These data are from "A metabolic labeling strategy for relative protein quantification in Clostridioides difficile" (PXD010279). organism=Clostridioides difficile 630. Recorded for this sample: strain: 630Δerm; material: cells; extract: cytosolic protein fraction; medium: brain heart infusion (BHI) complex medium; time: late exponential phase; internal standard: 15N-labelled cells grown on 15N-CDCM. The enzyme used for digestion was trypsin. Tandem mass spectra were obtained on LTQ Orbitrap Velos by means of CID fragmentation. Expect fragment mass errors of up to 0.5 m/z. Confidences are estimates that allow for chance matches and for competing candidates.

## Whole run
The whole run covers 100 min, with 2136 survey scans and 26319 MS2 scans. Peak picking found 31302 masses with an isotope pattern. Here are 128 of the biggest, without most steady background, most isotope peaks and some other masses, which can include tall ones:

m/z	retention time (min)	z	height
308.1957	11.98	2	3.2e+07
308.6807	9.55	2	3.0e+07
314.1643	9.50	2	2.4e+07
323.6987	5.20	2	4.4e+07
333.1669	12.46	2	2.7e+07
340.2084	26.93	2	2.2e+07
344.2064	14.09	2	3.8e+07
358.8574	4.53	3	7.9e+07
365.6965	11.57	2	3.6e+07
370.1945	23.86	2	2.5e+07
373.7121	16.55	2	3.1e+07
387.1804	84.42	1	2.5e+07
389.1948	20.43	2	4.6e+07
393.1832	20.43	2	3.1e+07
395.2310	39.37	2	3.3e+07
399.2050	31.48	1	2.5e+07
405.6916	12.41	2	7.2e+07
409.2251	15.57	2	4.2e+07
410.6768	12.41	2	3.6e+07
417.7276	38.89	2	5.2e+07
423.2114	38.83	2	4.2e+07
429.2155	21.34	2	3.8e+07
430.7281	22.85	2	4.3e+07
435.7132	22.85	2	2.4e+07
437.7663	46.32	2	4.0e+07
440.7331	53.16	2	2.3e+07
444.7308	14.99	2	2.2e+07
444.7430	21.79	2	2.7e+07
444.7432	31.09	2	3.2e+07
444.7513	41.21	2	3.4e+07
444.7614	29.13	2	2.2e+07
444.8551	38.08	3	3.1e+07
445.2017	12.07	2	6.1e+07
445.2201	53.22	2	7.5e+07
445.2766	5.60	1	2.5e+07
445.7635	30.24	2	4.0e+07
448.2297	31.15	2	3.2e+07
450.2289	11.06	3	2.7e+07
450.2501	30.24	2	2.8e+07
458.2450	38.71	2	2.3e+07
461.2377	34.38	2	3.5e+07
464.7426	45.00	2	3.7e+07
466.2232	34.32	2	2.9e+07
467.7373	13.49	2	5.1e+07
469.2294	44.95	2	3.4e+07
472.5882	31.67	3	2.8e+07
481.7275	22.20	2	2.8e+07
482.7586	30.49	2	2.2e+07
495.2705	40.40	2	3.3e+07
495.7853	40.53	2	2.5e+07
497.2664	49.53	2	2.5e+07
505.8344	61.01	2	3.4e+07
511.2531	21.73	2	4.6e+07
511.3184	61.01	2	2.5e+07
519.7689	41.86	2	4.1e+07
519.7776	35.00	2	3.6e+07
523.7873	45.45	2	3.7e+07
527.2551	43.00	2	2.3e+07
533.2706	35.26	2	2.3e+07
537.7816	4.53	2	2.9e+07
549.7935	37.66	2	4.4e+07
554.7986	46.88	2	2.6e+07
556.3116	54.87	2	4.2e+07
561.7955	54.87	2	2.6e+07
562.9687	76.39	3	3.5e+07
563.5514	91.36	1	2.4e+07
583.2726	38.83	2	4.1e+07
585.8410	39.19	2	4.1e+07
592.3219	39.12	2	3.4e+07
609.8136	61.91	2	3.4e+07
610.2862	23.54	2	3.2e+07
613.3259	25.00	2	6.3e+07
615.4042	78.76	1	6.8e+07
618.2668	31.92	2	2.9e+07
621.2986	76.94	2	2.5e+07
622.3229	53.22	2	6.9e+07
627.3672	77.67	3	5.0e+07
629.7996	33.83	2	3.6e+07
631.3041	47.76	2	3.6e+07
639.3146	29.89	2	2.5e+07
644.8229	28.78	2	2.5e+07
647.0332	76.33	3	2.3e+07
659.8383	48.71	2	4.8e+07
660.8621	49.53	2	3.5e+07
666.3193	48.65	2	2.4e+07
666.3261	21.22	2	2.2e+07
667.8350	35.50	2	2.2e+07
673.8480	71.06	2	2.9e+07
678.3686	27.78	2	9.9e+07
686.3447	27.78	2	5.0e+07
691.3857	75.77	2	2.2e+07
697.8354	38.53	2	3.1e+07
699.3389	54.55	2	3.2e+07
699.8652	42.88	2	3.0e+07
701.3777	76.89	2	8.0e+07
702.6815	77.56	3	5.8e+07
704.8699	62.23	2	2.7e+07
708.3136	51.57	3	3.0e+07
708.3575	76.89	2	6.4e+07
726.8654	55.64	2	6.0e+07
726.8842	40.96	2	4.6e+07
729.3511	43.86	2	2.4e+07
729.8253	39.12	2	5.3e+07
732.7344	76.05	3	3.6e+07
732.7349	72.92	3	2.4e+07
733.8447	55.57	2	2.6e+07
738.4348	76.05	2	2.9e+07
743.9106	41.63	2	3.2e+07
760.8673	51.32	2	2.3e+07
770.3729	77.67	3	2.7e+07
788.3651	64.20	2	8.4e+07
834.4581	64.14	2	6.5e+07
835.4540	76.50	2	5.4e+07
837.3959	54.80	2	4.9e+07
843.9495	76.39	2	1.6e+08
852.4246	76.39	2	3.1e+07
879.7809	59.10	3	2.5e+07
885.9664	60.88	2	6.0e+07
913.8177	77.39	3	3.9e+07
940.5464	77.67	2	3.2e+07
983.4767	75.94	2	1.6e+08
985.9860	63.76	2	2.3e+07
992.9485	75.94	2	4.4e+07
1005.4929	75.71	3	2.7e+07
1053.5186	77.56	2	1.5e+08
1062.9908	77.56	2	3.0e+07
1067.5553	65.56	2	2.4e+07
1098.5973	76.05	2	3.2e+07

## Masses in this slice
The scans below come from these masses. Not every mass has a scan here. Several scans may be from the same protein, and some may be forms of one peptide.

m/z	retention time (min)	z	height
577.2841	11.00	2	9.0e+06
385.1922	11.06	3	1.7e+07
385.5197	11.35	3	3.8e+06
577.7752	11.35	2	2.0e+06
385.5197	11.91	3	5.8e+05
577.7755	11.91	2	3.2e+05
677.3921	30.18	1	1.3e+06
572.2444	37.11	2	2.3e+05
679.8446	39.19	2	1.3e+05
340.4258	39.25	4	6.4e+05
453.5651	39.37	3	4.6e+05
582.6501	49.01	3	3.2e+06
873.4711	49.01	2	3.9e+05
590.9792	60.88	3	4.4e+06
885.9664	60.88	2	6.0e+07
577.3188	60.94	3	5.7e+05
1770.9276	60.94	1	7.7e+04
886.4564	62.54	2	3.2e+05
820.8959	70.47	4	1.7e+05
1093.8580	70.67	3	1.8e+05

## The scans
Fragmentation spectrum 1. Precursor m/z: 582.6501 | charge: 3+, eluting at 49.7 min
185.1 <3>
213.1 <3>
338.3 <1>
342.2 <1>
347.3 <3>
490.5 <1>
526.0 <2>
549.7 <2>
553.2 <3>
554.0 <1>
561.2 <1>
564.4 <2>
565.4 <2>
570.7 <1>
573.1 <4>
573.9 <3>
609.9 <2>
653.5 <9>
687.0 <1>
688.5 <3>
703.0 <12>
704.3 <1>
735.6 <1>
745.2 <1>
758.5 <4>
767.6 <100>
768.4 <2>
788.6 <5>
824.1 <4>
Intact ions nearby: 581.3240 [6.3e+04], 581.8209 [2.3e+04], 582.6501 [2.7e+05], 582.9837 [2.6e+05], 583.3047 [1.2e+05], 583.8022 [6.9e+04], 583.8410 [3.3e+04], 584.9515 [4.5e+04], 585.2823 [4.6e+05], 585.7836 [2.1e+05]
Peptide candidates: {"VIEVSIPVKM[Oxidation]DDGSIK": "90%"}
Protein: NAD-specific glutamate dehydrogenase (gluD, P27346)
Annotated peaks:
767.6: y14++
703.0: y13++
653.5: y12++
824.1: y15++
758.5: y14-H2O++
213.1: b2+
185.1: a2+
553.2: y10++
347.3: y3+

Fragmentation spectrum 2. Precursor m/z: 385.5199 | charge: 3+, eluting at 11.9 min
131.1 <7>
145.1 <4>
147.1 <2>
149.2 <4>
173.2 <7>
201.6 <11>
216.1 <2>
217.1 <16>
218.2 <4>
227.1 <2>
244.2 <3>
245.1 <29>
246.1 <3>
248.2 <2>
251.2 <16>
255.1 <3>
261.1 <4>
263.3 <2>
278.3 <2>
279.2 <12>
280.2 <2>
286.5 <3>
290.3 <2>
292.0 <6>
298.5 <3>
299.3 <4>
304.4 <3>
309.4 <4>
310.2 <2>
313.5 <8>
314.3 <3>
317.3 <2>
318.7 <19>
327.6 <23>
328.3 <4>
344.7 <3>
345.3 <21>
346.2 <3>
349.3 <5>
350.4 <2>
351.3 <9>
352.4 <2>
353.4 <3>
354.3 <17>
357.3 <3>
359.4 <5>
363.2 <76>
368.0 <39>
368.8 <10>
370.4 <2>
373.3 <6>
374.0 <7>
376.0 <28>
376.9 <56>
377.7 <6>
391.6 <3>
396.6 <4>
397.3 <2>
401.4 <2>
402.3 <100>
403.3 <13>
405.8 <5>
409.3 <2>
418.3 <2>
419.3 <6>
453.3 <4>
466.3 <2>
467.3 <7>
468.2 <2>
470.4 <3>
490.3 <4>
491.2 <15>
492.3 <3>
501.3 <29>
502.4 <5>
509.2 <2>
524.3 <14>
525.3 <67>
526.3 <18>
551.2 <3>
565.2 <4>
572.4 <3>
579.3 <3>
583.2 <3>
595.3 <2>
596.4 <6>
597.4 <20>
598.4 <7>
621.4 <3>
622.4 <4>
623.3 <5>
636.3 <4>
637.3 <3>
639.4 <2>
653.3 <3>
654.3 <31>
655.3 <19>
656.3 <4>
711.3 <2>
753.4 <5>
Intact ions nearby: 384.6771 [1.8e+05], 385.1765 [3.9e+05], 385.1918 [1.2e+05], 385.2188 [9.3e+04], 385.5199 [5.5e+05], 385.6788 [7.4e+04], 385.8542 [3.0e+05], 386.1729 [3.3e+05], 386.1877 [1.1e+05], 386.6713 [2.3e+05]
Peptide candidates: {"SQHN[Deamidated]DAVGPTK": "75%", "SQ[Deamidated]HNDAVGPTK": "20%"}
Protein: NAD-specific glutamate dehydrogenase (gluD, P27346)
Annotated peaks for the first candidate:
402.3: y4+
525.3: y10-H2O++
376.9: b7++
654.3: b6+
501.3: y5+
327.6: b6++
345.3: y3+
318.7: b6-H2O++
251.2: y5++
403.3: y4+ iso1
201.6: y4++
502.4: y5+ iso1
753.4: b7+
572.4: y6+
583.2: b5+
216.1: b2+

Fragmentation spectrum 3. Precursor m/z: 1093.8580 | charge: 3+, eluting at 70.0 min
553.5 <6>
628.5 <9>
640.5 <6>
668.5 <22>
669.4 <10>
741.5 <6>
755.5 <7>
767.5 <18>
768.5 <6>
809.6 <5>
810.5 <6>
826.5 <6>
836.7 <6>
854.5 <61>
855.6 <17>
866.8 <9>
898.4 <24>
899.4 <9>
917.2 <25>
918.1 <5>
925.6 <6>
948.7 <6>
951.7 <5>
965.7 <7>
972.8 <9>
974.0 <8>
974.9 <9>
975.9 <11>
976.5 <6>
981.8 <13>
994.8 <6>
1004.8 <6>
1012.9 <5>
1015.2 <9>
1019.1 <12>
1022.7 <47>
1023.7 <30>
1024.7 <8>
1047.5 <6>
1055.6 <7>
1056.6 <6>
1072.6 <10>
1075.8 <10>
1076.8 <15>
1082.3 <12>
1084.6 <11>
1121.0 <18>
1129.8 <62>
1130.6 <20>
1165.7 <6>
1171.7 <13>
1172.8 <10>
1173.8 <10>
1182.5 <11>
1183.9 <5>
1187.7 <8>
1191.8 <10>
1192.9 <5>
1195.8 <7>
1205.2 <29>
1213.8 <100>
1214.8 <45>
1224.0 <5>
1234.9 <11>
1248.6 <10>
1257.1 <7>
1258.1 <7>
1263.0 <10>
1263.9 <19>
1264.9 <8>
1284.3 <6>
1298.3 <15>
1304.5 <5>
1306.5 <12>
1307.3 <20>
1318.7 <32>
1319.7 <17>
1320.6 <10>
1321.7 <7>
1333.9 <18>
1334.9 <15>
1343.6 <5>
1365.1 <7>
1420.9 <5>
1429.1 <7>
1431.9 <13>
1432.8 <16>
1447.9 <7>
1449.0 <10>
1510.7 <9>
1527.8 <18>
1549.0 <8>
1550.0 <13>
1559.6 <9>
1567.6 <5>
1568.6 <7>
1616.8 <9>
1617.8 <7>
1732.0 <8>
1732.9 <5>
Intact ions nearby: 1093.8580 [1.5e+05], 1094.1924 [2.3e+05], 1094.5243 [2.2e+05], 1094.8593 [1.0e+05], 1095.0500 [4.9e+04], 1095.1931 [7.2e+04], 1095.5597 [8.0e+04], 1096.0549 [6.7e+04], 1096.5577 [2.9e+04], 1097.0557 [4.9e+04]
Peptide candidates: {"LIGEKVDVPAPDVNTN[Deamidated]GQIM[Oxidation]SWMVDEYNK": "90%", "LIGEKVDVPAPDVN[Deamidated]TNGQIM[Oxidation]SWMVDEYNK": "5%"}
Protein: NAD-specific glutamate dehydrogenase (gluD, P27346)
Annotated peaks for the first candidate:
1213.8: y21++
1129.8: y19++
854.5: b8+
1022.7: b10+
1318.7: y10+
917.2: y15++
898.4: y7+
668.5: y5+
767.5: y6+
1333.9: b13+
855.6: b8+ iso1
1319.7: y10+ iso1
1334.9: b13+ iso1
1431.9: y11+
1171.7: y9+
981.8: b19++
1084.6: y8+
1234.9: b12+
1191.8: b22++
669.4: y5+ iso1
1172.8: y9+ iso1
1616.8: y13+
972.8: b19-H2O++
899.4: y7+ iso1
866.8: y14++
1549.0: b15+
755.5: b7+
1617.8: y13+ iso1
1447.9: b14+
640.5: b6+
768.5: y6+ iso1
553.5: y4+
836.7: b8-H2O+
951.7: b9+
1567.6: b28++

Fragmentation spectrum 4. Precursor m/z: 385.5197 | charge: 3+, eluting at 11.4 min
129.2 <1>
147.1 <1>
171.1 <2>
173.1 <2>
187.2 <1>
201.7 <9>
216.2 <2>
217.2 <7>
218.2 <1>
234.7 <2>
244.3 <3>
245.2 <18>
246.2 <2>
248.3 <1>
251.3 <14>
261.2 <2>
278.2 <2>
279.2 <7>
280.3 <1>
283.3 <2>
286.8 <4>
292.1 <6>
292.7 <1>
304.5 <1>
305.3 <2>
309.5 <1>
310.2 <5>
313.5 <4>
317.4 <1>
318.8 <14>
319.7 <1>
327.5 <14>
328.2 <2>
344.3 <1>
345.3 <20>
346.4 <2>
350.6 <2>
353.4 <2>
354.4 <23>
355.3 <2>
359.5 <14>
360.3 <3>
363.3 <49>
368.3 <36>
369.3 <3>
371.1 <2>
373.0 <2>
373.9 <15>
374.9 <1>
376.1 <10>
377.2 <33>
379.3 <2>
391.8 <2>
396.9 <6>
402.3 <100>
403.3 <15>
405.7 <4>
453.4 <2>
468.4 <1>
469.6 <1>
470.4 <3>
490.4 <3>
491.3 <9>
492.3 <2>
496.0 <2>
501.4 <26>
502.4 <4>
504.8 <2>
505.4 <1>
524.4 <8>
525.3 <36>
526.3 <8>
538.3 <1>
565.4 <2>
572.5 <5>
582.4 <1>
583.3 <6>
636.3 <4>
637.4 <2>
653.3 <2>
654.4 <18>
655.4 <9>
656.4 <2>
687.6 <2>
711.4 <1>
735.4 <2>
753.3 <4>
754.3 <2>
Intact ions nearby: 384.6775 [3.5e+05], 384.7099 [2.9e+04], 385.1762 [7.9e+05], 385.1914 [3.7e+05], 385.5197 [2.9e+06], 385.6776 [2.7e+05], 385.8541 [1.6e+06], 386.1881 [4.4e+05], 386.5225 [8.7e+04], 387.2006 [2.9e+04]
Peptide candidates: {"SQ[Deamidated]HNDAVGPTK": "55%", "SQHN[Deamidated]DAVGPTK": "45%"}
Protein: NAD-specific glutamate dehydrogenase (gluD, P27346)
Annotated peaks for the first candidate:
402.3: y4+
525.3: y10-H2O++
368.3: b7-H2O++
377.2: b7++
501.4: y5+
345.3: y3+
654.4: b6+
403.3: y4+ iso1
318.8: b6-H2O++
327.5: b6++
251.3: y5++
201.7: y4++
655.4: b6+ iso1
217.2: b2+
583.3: b5+
572.5: y6+
502.4: y5+ iso1
286.8: y6++
405.7: b8++
753.3: b7+
504.8: b10++
735.4: b7-H2O+
234.7: b4++
173.1: y3++
754.3: b7+ iso1

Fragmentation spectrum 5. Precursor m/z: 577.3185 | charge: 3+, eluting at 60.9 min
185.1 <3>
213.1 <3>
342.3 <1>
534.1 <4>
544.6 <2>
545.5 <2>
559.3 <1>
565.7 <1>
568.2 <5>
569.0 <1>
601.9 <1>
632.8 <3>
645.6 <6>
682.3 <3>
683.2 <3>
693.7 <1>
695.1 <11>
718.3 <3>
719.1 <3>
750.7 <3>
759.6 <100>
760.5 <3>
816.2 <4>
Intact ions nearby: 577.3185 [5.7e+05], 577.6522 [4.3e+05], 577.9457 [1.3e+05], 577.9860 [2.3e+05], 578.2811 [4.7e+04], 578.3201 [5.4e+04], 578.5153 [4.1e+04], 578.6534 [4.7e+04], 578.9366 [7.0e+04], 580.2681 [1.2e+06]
Relative to scan 1, this peptide measures about 15.99 Da lighter. The peaks in common include scan 1's b2+. Shifted by that mass, divided by the ion's charge: scan 1's y12++ to 645.6, y13++ to 695.1, y14++ to 759.6, y15++ to 816.2.
Peptide candidates: {"VIEVSIPVKMDDGSIK": "90%"}
Protein: NAD-specific glutamate dehydrogenase (gluD, P27346)
Annotated peaks:
759.6: y14++
695.1: y13++
645.6: y12++
816.2: y15++
213.1: b2+
185.1: a2+
342.3: b3+

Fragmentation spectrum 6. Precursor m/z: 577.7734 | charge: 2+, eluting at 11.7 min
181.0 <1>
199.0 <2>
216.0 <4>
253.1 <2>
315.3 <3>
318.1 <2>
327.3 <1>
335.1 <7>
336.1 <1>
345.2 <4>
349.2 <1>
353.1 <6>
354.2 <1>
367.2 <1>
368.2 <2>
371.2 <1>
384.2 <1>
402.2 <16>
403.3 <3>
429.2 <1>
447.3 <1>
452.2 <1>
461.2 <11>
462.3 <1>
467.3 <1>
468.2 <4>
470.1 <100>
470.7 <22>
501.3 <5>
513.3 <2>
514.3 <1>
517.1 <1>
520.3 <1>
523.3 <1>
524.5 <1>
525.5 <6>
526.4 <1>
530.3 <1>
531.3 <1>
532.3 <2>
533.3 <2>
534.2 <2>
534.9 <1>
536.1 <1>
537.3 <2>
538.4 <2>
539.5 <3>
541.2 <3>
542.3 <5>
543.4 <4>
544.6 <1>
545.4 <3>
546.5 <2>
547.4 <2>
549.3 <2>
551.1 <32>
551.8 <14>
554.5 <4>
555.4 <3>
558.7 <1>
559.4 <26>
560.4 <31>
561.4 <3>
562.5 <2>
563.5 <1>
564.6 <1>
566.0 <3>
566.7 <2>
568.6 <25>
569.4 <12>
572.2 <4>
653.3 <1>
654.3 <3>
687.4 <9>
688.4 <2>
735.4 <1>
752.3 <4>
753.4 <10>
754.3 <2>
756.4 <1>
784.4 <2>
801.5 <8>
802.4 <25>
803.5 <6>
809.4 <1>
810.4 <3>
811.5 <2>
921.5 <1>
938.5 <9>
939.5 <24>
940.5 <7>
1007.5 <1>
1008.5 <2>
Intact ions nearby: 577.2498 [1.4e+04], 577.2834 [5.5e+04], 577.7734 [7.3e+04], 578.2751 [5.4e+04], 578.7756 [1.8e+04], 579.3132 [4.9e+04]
Peptide candidates: {"SQHN[Deamidated]DAVGPTK": "95%"}
Protein: NAD-specific glutamate dehydrogenase (gluD, P27346)
Annotated peaks:
470.1: y9++
568.6: p-H2O++
802.4: y8+
939.5: y9+
402.2: y4+
461.2: y9-H2O++
753.4: b7+
687.4: y7+
940.5: y9+ iso1
335.1: b3-H2O+
353.1: b3+
803.5: y8+ iso1
501.3: y5+
345.2: y3+
216.0: b2+
468.2: b4+
403.3: y4+ iso1
810.4: b8+
654.3: b6+
1008.5: b10+
688.4: y7+ iso1
754.3: b7+ iso1
811.5: b8+ iso1
354.2: b3+ iso1

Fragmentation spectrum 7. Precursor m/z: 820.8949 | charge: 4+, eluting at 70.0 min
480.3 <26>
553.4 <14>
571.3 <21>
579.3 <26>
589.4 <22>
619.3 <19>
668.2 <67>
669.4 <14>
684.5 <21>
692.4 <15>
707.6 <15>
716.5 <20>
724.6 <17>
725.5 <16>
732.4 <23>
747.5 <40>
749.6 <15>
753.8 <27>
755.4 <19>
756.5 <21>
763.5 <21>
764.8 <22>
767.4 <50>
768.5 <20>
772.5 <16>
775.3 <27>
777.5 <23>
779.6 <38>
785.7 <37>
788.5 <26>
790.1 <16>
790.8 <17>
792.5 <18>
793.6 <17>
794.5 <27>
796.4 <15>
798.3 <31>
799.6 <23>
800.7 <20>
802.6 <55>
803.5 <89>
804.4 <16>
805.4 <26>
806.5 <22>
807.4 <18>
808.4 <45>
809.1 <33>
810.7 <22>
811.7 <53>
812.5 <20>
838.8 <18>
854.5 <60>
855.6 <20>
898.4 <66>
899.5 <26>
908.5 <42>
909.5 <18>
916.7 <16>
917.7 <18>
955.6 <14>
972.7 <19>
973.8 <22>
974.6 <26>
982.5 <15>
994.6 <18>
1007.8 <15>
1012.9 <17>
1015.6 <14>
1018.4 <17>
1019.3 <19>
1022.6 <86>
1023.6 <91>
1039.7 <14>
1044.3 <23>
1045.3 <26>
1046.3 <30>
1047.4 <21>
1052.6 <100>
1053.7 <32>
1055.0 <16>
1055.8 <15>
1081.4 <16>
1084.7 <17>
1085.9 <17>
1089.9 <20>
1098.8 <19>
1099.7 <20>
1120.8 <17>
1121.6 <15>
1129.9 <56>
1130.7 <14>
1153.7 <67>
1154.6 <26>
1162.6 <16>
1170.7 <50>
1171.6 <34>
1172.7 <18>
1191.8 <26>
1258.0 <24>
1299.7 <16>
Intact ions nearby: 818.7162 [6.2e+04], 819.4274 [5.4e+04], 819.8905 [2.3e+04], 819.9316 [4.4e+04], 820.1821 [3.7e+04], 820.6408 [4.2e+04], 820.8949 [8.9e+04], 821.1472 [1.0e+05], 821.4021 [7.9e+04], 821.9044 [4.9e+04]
Peptide candidates: {"LIGEKVDVPAPDVNTN[Deamidated]GQIM[Oxidation]SWMVDEYNK with an M+1 precursor": "70%", "LIGEKVDVPAPDVN[Deamidated]TNGQIM[Oxidation]SWMVDEYNK with an M+1 precursor": "15%", "anything else": "15%"}
Protein: NAD-specific glutamate dehydrogenase (gluD, P27346)
Annotated peaks for the first candidate:
1023.6: y17++
1022.6: b10+
668.2: y5+
898.4: y7+
854.5: b8+
1129.9: y19++
767.4: y6+
809.1: y13++
899.5: y7+ iso1
1191.8: b22++
973.8: y16++
768.5: y6+ iso1
855.6: b8+ iso1
755.4: b7+
1098.8: b21++
724.6: b14++
1055.0: b20++
553.4: y4+

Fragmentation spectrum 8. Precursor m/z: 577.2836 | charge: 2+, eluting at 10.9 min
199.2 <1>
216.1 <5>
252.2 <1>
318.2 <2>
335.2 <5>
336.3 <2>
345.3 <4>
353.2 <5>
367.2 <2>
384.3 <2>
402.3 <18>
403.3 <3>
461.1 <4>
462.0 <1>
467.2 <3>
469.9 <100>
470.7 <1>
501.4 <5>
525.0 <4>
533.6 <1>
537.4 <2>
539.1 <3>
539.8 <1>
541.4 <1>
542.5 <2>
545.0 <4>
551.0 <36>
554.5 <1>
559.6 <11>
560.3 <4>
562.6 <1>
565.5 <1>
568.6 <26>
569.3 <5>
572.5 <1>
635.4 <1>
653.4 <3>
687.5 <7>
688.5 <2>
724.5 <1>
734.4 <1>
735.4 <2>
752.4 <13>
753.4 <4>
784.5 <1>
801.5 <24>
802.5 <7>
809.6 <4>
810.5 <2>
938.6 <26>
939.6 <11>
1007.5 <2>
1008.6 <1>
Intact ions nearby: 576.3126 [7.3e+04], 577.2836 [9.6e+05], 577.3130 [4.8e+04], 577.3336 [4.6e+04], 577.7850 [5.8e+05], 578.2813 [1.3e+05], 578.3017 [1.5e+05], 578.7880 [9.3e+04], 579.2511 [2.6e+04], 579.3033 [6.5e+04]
Compared with scan 6, the neutral mass is about 0.98 Da lighter. Shared peaks include that scan's b2+, b3+, y3+, y4+, y5+, y7+ and y9++.
Peptide candidates: {"SQHNDAVGPTK": "99%"}
Protein: NAD-specific glutamate dehydrogenase (gluD, P27346)
Annotated peaks:
469.9: y9++
568.6: p-H2O++
938.6: y9+
801.5: y8+
402.3: y4+
752.4: b7+
939.6: y9+ iso1
687.5: y7+
802.5: y8+ iso1
335.2: b3-H2O+
353.2: b3+
501.4: y5+
216.1: b2+
345.3: y3+
753.4: b7+ iso1
809.6: b8+
653.4: b6+
467.2: b4+
403.3: y4+ iso1
810.5: b8+ iso1
1007.5: b10+
688.5: y7+ iso1
1008.6: b10+ iso1

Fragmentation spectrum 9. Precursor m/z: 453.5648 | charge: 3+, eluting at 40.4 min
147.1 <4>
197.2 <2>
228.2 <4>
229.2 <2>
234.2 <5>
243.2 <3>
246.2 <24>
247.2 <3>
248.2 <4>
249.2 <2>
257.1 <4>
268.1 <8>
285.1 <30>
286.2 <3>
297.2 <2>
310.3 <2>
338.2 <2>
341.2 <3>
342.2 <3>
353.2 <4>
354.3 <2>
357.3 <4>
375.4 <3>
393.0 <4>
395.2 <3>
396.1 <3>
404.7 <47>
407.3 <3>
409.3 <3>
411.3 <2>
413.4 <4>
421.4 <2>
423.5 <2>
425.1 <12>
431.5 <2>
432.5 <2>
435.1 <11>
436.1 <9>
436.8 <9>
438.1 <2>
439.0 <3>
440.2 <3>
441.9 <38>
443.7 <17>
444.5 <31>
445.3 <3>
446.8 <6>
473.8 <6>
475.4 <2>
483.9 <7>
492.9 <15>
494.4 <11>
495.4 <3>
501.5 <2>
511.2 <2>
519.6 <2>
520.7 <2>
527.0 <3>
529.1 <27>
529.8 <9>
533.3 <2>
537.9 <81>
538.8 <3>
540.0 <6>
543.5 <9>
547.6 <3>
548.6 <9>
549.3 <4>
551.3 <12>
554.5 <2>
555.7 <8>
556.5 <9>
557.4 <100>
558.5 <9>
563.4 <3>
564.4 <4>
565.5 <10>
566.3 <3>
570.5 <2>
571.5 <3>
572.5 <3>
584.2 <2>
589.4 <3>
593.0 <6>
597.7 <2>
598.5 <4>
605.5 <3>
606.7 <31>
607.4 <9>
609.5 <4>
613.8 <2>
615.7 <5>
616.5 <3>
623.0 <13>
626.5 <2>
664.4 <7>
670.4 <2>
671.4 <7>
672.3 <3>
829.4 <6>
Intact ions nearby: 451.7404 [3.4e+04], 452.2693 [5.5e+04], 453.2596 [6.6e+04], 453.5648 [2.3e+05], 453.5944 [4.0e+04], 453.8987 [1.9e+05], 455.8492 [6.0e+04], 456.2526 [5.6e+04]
Peptide candidates: {"FHQNVSRDEVK": "99%"}
Protein: NAD-specific glutamate dehydrogenase (gluD, P27346)
Annotated peaks:
557.4: b9++
537.9: y9++
404.7: y10+++
606.7: y10++ or b10++
285.1: b2+
246.2: y2+
492.9: b8++
435.1: b7++
147.1: y1+
626.5: b5+

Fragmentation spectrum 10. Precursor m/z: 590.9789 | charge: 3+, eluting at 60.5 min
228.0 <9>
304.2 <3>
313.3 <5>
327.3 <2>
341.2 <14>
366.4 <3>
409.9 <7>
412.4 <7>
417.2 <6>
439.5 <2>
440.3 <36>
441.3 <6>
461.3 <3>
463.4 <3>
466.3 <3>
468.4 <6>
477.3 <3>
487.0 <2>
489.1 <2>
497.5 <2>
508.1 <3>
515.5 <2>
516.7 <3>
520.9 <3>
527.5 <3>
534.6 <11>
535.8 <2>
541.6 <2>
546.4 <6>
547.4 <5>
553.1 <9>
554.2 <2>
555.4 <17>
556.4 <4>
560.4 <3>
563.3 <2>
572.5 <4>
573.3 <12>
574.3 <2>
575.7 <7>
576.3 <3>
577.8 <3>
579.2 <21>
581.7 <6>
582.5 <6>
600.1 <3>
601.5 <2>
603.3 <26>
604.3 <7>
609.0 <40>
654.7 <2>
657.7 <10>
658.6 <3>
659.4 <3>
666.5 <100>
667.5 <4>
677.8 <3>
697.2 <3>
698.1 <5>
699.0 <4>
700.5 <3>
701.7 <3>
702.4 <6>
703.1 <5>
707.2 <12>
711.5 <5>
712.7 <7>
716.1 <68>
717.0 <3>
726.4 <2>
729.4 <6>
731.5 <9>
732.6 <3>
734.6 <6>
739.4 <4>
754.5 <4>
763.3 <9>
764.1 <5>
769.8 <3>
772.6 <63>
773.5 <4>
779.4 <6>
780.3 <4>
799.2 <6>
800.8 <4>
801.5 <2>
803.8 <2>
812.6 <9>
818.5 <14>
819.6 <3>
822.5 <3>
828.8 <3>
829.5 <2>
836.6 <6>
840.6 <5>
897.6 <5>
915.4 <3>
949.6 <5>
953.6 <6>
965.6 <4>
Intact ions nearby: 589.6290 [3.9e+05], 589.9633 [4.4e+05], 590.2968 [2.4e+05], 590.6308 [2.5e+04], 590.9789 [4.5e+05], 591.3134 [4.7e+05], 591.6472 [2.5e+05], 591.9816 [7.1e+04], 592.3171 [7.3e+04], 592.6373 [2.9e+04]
Peptide candidates: {"GGIIVDPSTLSQGELER": "99%"}
Protein: NAD-specific glutamate dehydrogenase (gluD, P27346)
Annotated peaks:
666.5: y12++
716.1: y13++
772.6: y14++
609.0: y11++
440.3: b5+
603.3: y5+
555.4: b6+
341.2: b4+
818.5: y7+
731.5: y6+
763.3: y14-H2O++
228.0: b3+
417.2: y3+
546.4: y4+
441.3: b5+ iso1
953.6: b10+
840.6: b9+
739.4: b8+
556.4: b6+ iso1
304.2: y2+
819.6: y7+ iso1
732.6: y6+ iso1

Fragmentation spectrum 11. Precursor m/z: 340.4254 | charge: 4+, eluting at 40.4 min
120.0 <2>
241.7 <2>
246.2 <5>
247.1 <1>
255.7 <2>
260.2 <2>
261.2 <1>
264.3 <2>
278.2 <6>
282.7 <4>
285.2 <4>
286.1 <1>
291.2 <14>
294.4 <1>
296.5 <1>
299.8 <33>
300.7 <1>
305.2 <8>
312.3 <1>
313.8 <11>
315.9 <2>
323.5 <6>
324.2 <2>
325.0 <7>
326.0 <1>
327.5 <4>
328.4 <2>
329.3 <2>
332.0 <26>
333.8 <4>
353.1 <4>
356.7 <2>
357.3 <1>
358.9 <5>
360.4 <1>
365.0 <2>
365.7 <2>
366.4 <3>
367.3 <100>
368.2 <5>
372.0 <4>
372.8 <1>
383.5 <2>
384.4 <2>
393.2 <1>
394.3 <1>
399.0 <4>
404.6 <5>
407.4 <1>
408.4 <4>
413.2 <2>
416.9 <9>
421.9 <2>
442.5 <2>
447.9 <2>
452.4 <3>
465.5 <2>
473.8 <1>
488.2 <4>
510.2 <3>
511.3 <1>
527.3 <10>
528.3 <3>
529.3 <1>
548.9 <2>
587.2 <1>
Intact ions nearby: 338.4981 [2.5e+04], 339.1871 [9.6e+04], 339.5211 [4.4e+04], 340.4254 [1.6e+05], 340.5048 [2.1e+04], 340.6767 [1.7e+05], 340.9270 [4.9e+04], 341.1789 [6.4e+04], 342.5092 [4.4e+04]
Peptide candidates: {"FHQNVSRDEVK": "99%"}
Protein: NAD-specific glutamate dehydrogenase (gluD, P27346)
Annotated peaks:
367.3: y6++
313.8: b5++
527.3: b4+
416.9: y7++
246.2: y2+
285.2: b2+
528.3: b4+ iso1
413.2: b3+

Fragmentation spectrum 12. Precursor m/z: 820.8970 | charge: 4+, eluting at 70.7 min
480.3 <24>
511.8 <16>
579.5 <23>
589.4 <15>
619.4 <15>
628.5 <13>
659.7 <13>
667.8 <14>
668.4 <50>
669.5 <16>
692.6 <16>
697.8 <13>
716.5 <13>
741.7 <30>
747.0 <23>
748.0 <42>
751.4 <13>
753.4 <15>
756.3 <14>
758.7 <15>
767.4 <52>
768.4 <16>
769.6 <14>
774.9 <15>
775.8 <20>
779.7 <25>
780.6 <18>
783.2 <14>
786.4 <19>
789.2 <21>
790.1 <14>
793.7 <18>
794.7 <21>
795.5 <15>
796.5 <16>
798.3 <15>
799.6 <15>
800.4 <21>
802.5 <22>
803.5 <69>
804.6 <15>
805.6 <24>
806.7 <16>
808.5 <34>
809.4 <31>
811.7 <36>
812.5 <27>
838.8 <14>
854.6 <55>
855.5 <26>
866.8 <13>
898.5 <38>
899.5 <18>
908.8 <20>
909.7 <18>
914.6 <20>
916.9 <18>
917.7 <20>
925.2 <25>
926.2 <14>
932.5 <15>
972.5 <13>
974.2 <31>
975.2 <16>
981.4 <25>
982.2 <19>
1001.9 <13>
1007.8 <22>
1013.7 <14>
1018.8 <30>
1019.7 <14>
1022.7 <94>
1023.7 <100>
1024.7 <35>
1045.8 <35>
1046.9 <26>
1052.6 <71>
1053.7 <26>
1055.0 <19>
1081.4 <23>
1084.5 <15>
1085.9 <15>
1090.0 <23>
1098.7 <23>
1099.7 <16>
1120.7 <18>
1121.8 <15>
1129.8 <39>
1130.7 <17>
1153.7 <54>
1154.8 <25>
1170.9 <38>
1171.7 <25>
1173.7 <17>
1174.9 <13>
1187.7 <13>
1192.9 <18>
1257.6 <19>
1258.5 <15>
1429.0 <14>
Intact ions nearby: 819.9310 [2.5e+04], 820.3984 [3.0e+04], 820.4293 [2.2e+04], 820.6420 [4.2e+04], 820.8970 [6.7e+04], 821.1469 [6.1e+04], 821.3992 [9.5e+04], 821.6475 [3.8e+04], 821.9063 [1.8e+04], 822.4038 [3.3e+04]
Peptide candidates: {"LIGEKVDVPAPDVNTN[Deamidated]GQIMSWM[Oxidation]VDEYNK with an M+1 precursor": "60%", "LIGEKVDVPAPDVNTNGQIM[Oxidation]SWMVDEYNK with an M+2 precursor": "15%", "LIGEKVDVPAPDVNTNGQ[Deamidated]IMSWM[Oxidation]VDEYNK with an M+1 precursor": "10%", "anything else": "15%"}
Protein: NAD-specific glutamate dehydrogenase (gluD, P27346)
Annotated peaks for the first candidate:
1023.7: y17++
1022.7: b10+
854.6: b8+
767.4: y6+
668.4: y5+
1129.8: y19++
974.2: y16++
1018.8: y27+++
855.5: b8+ iso1
925.2: b18++
914.6: y7+
669.5: y5+ iso1
768.4: y6+ iso1
774.9: b15++
1429.0: b26++
1187.7: y9+
866.8: y14++

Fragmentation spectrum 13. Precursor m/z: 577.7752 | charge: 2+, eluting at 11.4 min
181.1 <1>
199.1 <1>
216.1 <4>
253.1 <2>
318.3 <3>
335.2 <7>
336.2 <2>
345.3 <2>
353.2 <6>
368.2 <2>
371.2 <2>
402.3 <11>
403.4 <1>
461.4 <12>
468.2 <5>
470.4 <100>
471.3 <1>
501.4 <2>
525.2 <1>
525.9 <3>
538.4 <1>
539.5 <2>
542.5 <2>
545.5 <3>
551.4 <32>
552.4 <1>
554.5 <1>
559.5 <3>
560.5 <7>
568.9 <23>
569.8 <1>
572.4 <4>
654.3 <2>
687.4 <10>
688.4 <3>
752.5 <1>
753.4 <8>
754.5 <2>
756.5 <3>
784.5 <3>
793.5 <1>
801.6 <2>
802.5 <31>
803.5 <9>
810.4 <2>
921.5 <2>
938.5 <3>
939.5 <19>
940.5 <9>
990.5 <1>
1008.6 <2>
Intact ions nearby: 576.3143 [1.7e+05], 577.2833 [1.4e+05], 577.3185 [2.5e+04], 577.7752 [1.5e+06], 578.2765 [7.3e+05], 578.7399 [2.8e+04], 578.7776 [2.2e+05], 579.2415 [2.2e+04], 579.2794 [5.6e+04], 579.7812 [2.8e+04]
The same precursor as scan 6 and at about the same time. Shared peaks include scan 6's b8+, y3+, y4+, y5+, y7+, y8+, y9+ and y9++.
Peptide candidates: {"SQHN[Deamidated]DAVGPTK": "99%"}
Protein: NAD-specific glutamate dehydrogenase (gluD, P27346)
Annotated peaks:
470.4: y9++
802.5: y8+
568.9: p-H2O++
939.5: y9+
461.4: y9-H2O++
402.3: y4+
687.4: y7+
940.5: y9+ iso1
803.5: y8+ iso1
753.4: b7+
335.2: b3-H2O+
353.2: b3+
468.2: b4+
216.1: b2+
572.4: y6+
688.4: y7+ iso1
784.5: y8-H2O+
345.3: y3+
501.4: y5+
810.4: b8+
754.5: b7+ iso1
654.3: b6+
403.4: y4+ iso1

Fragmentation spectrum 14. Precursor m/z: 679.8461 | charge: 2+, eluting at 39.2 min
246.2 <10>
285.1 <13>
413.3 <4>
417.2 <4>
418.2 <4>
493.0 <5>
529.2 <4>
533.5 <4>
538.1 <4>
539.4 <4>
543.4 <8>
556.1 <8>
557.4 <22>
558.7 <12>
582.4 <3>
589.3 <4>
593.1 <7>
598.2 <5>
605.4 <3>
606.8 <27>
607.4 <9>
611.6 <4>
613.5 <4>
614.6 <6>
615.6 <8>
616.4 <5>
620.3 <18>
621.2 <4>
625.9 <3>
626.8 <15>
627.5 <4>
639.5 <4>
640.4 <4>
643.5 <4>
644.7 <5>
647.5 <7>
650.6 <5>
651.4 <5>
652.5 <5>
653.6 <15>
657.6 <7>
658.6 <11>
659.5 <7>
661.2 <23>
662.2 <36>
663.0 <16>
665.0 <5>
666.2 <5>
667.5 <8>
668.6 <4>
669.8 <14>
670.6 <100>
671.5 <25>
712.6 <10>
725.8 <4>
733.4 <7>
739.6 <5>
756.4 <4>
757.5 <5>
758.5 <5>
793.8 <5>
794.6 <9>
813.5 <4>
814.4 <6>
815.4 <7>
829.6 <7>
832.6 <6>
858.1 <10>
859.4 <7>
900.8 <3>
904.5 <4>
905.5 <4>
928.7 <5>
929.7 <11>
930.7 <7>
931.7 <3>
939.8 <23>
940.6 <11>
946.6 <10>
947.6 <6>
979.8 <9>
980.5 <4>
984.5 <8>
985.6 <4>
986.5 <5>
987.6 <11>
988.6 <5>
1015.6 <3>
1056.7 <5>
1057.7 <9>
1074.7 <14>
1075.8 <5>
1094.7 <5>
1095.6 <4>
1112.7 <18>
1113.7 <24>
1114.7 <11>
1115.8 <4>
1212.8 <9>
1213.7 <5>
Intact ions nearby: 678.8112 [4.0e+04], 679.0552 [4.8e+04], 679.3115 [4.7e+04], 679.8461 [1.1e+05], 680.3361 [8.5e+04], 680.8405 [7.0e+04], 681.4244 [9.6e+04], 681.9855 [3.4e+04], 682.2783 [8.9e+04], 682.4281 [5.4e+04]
Same neutral mass as scan 9, at another charge. The peaks in common include scan 9's b2+, b9++ and y2+.
Peptide candidates: {"FHQNVSRDEVK": "99%"}
Protein: NAD-specific glutamate dehydrogenase (gluD, P27346)
Annotated peaks:
670.6: p-H2O++
606.8: y10++ or b10++
1113.7: b9+
557.4: b9++
1074.7: y9+
285.1: b2+
1114.7: b9+ iso1
946.6: y8+
246.2: y2+
1212.8: b10+
1057.7: y9-NH3+
984.5: b8+
733.4: y6+
947.6: y8+ iso1
832.6: y7+
1213.7: b10+ iso1
1075.8: y9+ iso1
1056.7: y9-H2O+
413.3: b3+
985.6: b8+ iso1

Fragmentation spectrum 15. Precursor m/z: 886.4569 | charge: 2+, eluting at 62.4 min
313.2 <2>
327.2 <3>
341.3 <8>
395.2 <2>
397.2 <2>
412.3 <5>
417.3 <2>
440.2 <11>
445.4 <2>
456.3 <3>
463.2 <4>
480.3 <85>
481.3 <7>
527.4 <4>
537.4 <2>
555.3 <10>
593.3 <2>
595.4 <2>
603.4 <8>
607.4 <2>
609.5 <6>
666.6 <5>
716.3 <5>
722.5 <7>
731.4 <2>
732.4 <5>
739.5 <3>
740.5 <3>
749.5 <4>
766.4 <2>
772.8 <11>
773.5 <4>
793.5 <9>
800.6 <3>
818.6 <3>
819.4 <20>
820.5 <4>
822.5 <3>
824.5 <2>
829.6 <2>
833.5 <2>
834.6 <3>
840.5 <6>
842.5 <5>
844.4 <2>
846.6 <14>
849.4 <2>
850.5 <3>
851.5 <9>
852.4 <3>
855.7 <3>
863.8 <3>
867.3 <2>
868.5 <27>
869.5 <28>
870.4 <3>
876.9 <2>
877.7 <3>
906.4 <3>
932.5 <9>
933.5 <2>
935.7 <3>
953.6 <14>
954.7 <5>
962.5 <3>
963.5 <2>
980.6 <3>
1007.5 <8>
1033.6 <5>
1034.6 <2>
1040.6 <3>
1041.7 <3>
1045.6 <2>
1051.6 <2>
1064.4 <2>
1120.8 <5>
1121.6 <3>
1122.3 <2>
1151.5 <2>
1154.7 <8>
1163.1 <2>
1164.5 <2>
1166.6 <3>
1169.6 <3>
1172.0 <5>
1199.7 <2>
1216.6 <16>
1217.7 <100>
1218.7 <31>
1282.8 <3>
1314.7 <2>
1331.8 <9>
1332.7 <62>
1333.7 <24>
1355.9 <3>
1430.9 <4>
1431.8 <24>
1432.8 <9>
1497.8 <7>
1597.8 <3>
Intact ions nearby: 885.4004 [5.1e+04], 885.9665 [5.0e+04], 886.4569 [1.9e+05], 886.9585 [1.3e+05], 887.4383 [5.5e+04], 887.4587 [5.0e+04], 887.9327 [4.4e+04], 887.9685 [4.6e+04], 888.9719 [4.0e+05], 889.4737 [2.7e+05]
Against scan 10, the neutral mass is about 0.98 Da heavier. The peaks in common include scan 10's b5+, b6+, b8+, b9+, b10+, y3+, y5+ and y14++.
Peptide candidates: {"GGIIVDPSTLSQ[Deamidated]GELER": "99%"}
Protein: NAD-specific glutamate dehydrogenase (gluD, P27346)
Annotated peaks:
1217.7: y11+
1332.7: y12+
1218.7: y11+ iso1
1333.7: y12+ iso1
1431.8: y13+
819.4: y7+
953.6: b10+
772.8: y14++
440.2: b5+
555.3: b6+
1432.8: y13+ iso1
932.5: y8+
603.4: y5+
341.3: b4+
840.5: b9+
412.3: a5+
732.4: y6+
954.7: b10+ iso1
1033.6: y9+
527.4: a6+
820.5: y7+ iso1
1040.6: b11+
1169.6: b12+
1597.8: b16+
739.5: b8+
935.7: b10-H2O+
822.5: b9-H2O+
1041.7: b11+ iso1
1151.5: b12-H2O+
1314.7: y12-H2O+
417.3: y3+
1034.6: y9+ iso1
933.5: y8+ iso1
537.4: b6-H2O+
313.2: a4+
1199.7: y11-H2O+

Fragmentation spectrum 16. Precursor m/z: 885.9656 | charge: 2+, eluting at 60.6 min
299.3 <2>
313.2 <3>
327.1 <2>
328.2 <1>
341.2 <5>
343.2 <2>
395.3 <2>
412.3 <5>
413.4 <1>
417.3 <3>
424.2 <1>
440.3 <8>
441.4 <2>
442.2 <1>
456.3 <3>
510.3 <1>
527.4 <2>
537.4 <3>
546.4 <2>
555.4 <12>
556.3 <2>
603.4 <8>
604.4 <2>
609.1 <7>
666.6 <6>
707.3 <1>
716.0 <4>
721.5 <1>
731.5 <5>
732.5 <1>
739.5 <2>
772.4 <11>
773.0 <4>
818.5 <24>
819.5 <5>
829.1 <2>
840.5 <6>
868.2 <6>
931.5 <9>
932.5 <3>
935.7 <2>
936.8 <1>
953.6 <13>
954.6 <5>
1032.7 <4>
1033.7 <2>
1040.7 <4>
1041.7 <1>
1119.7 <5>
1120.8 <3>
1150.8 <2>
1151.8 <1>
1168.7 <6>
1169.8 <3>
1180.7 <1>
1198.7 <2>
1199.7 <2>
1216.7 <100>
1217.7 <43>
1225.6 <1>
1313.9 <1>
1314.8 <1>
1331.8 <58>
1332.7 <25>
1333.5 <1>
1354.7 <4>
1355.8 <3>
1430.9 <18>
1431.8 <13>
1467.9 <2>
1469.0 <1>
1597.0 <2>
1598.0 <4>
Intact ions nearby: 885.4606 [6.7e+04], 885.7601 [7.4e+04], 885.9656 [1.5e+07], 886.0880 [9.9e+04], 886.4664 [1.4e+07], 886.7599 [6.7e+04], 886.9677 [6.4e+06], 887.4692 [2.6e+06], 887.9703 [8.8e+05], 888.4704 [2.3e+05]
The same neutral mass as scan 10, in a different charge state and at about the same time. Shared peaks include that scan's y3+, y5+, y6+, y7+, y11++, y12++, y13++ and y14++.
Peptide candidates: {"GGIIVDPSTLSQGELER": "99%"}
Protein: NAD-specific glutamate dehydrogenase (gluD, P27346)
Annotated peaks:
1216.7: y11+
1331.8: y12+
1217.7: y11+ iso1
1332.7: y12+ iso1
818.5: y7+
1430.9: y13+
953.6: b10+
1431.8: y13+ iso1
555.4: b6+
772.4: y14++
931.5: y8+
603.4: y5+
440.3: b5+
609.1: y11++
840.5: b9+
1168.7: b12+
666.6: y12++
1119.7: y10+
954.6: b10+ iso1
731.5: y6+
819.5: y7+ iso1
412.3: a5+
341.2: b4+
1032.7: y9+
716.0: y13++
1040.7: b11+
1354.7: b14+
417.3: y3+
1120.8: y10+ iso1
1355.8: b14+ iso1
932.5: y8+ iso1
537.4: b6-H2O+
313.2: a4+
1169.8: b12+ iso1
935.7: b10-H2O+
441.4: b5+ iso1
1198.7: y11-H2O+
527.4: a6+
1467.9: b15+
1597.0: b16+
604.4: y5+ iso1
556.3: b6+ iso1
1033.7: y9+ iso1
1469.0: b15+ iso1
936.8: b10-H2O+ iso1
1041.7: b11+ iso1
732.5: y6+ iso1

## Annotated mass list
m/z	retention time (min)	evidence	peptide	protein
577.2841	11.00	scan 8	SQHNDAVGPTK	gluD
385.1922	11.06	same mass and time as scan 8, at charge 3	SQHNDAVGPTK	gluD
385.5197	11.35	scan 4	SQ[Deamidated]HNDAVGPTK (site uncertain)	gluD
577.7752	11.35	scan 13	SQHN[Deamidated]DAVGPTK	gluD
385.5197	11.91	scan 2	SQHN[Deamidated]DAVGPTK (site uncertain)	gluD
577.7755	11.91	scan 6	SQHN[Deamidated]DAVGPTK	gluD
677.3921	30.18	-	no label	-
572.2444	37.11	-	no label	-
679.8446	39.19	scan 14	FHQNVSRDEVK	gluD
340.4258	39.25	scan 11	FHQNVSRDEVK	gluD
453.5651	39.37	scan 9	FHQNVSRDEVK	gluD
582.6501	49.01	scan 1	VIEVSIPVKM[Oxidation]DDGSIK	gluD
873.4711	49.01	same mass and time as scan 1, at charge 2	VIEVSIPVKM[Oxidation]DDGSIK	gluD
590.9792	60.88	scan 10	GGIIVDPSTLSQGELER	gluD
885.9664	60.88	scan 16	GGIIVDPSTLSQGELER	gluD
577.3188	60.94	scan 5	VIEVSIPVKMDDGSIK	gluD
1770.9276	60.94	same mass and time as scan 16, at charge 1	GGIIVDPSTLSQGELER	gluD
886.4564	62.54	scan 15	GGIIVDPSTLSQ[Deamidated]GELER	gluD
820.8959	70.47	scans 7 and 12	LIGEKVDVPAPDVNTN[Deamidated]GQIM[Oxidation]SWMVDEYNK with an M+1 precursor (uncertain)	gluD
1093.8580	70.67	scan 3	LIGEKVDVPAPDVNTN[Deamidated]GQIM[Oxidation]SWMVDEYNK (site uncertain)	gluD

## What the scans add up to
- Scans 1, 2, 3, 4, 5, 6, 7, 8, 9, 10, 11, 12, 13, 14, 15 and 16: 5 peptides of NAD-specific glutamate dehydrogenase (gluD, P27346). These scans cover residues 39-54, 61-71, 76-86, 108-124 and 136-164 of its 421 residues.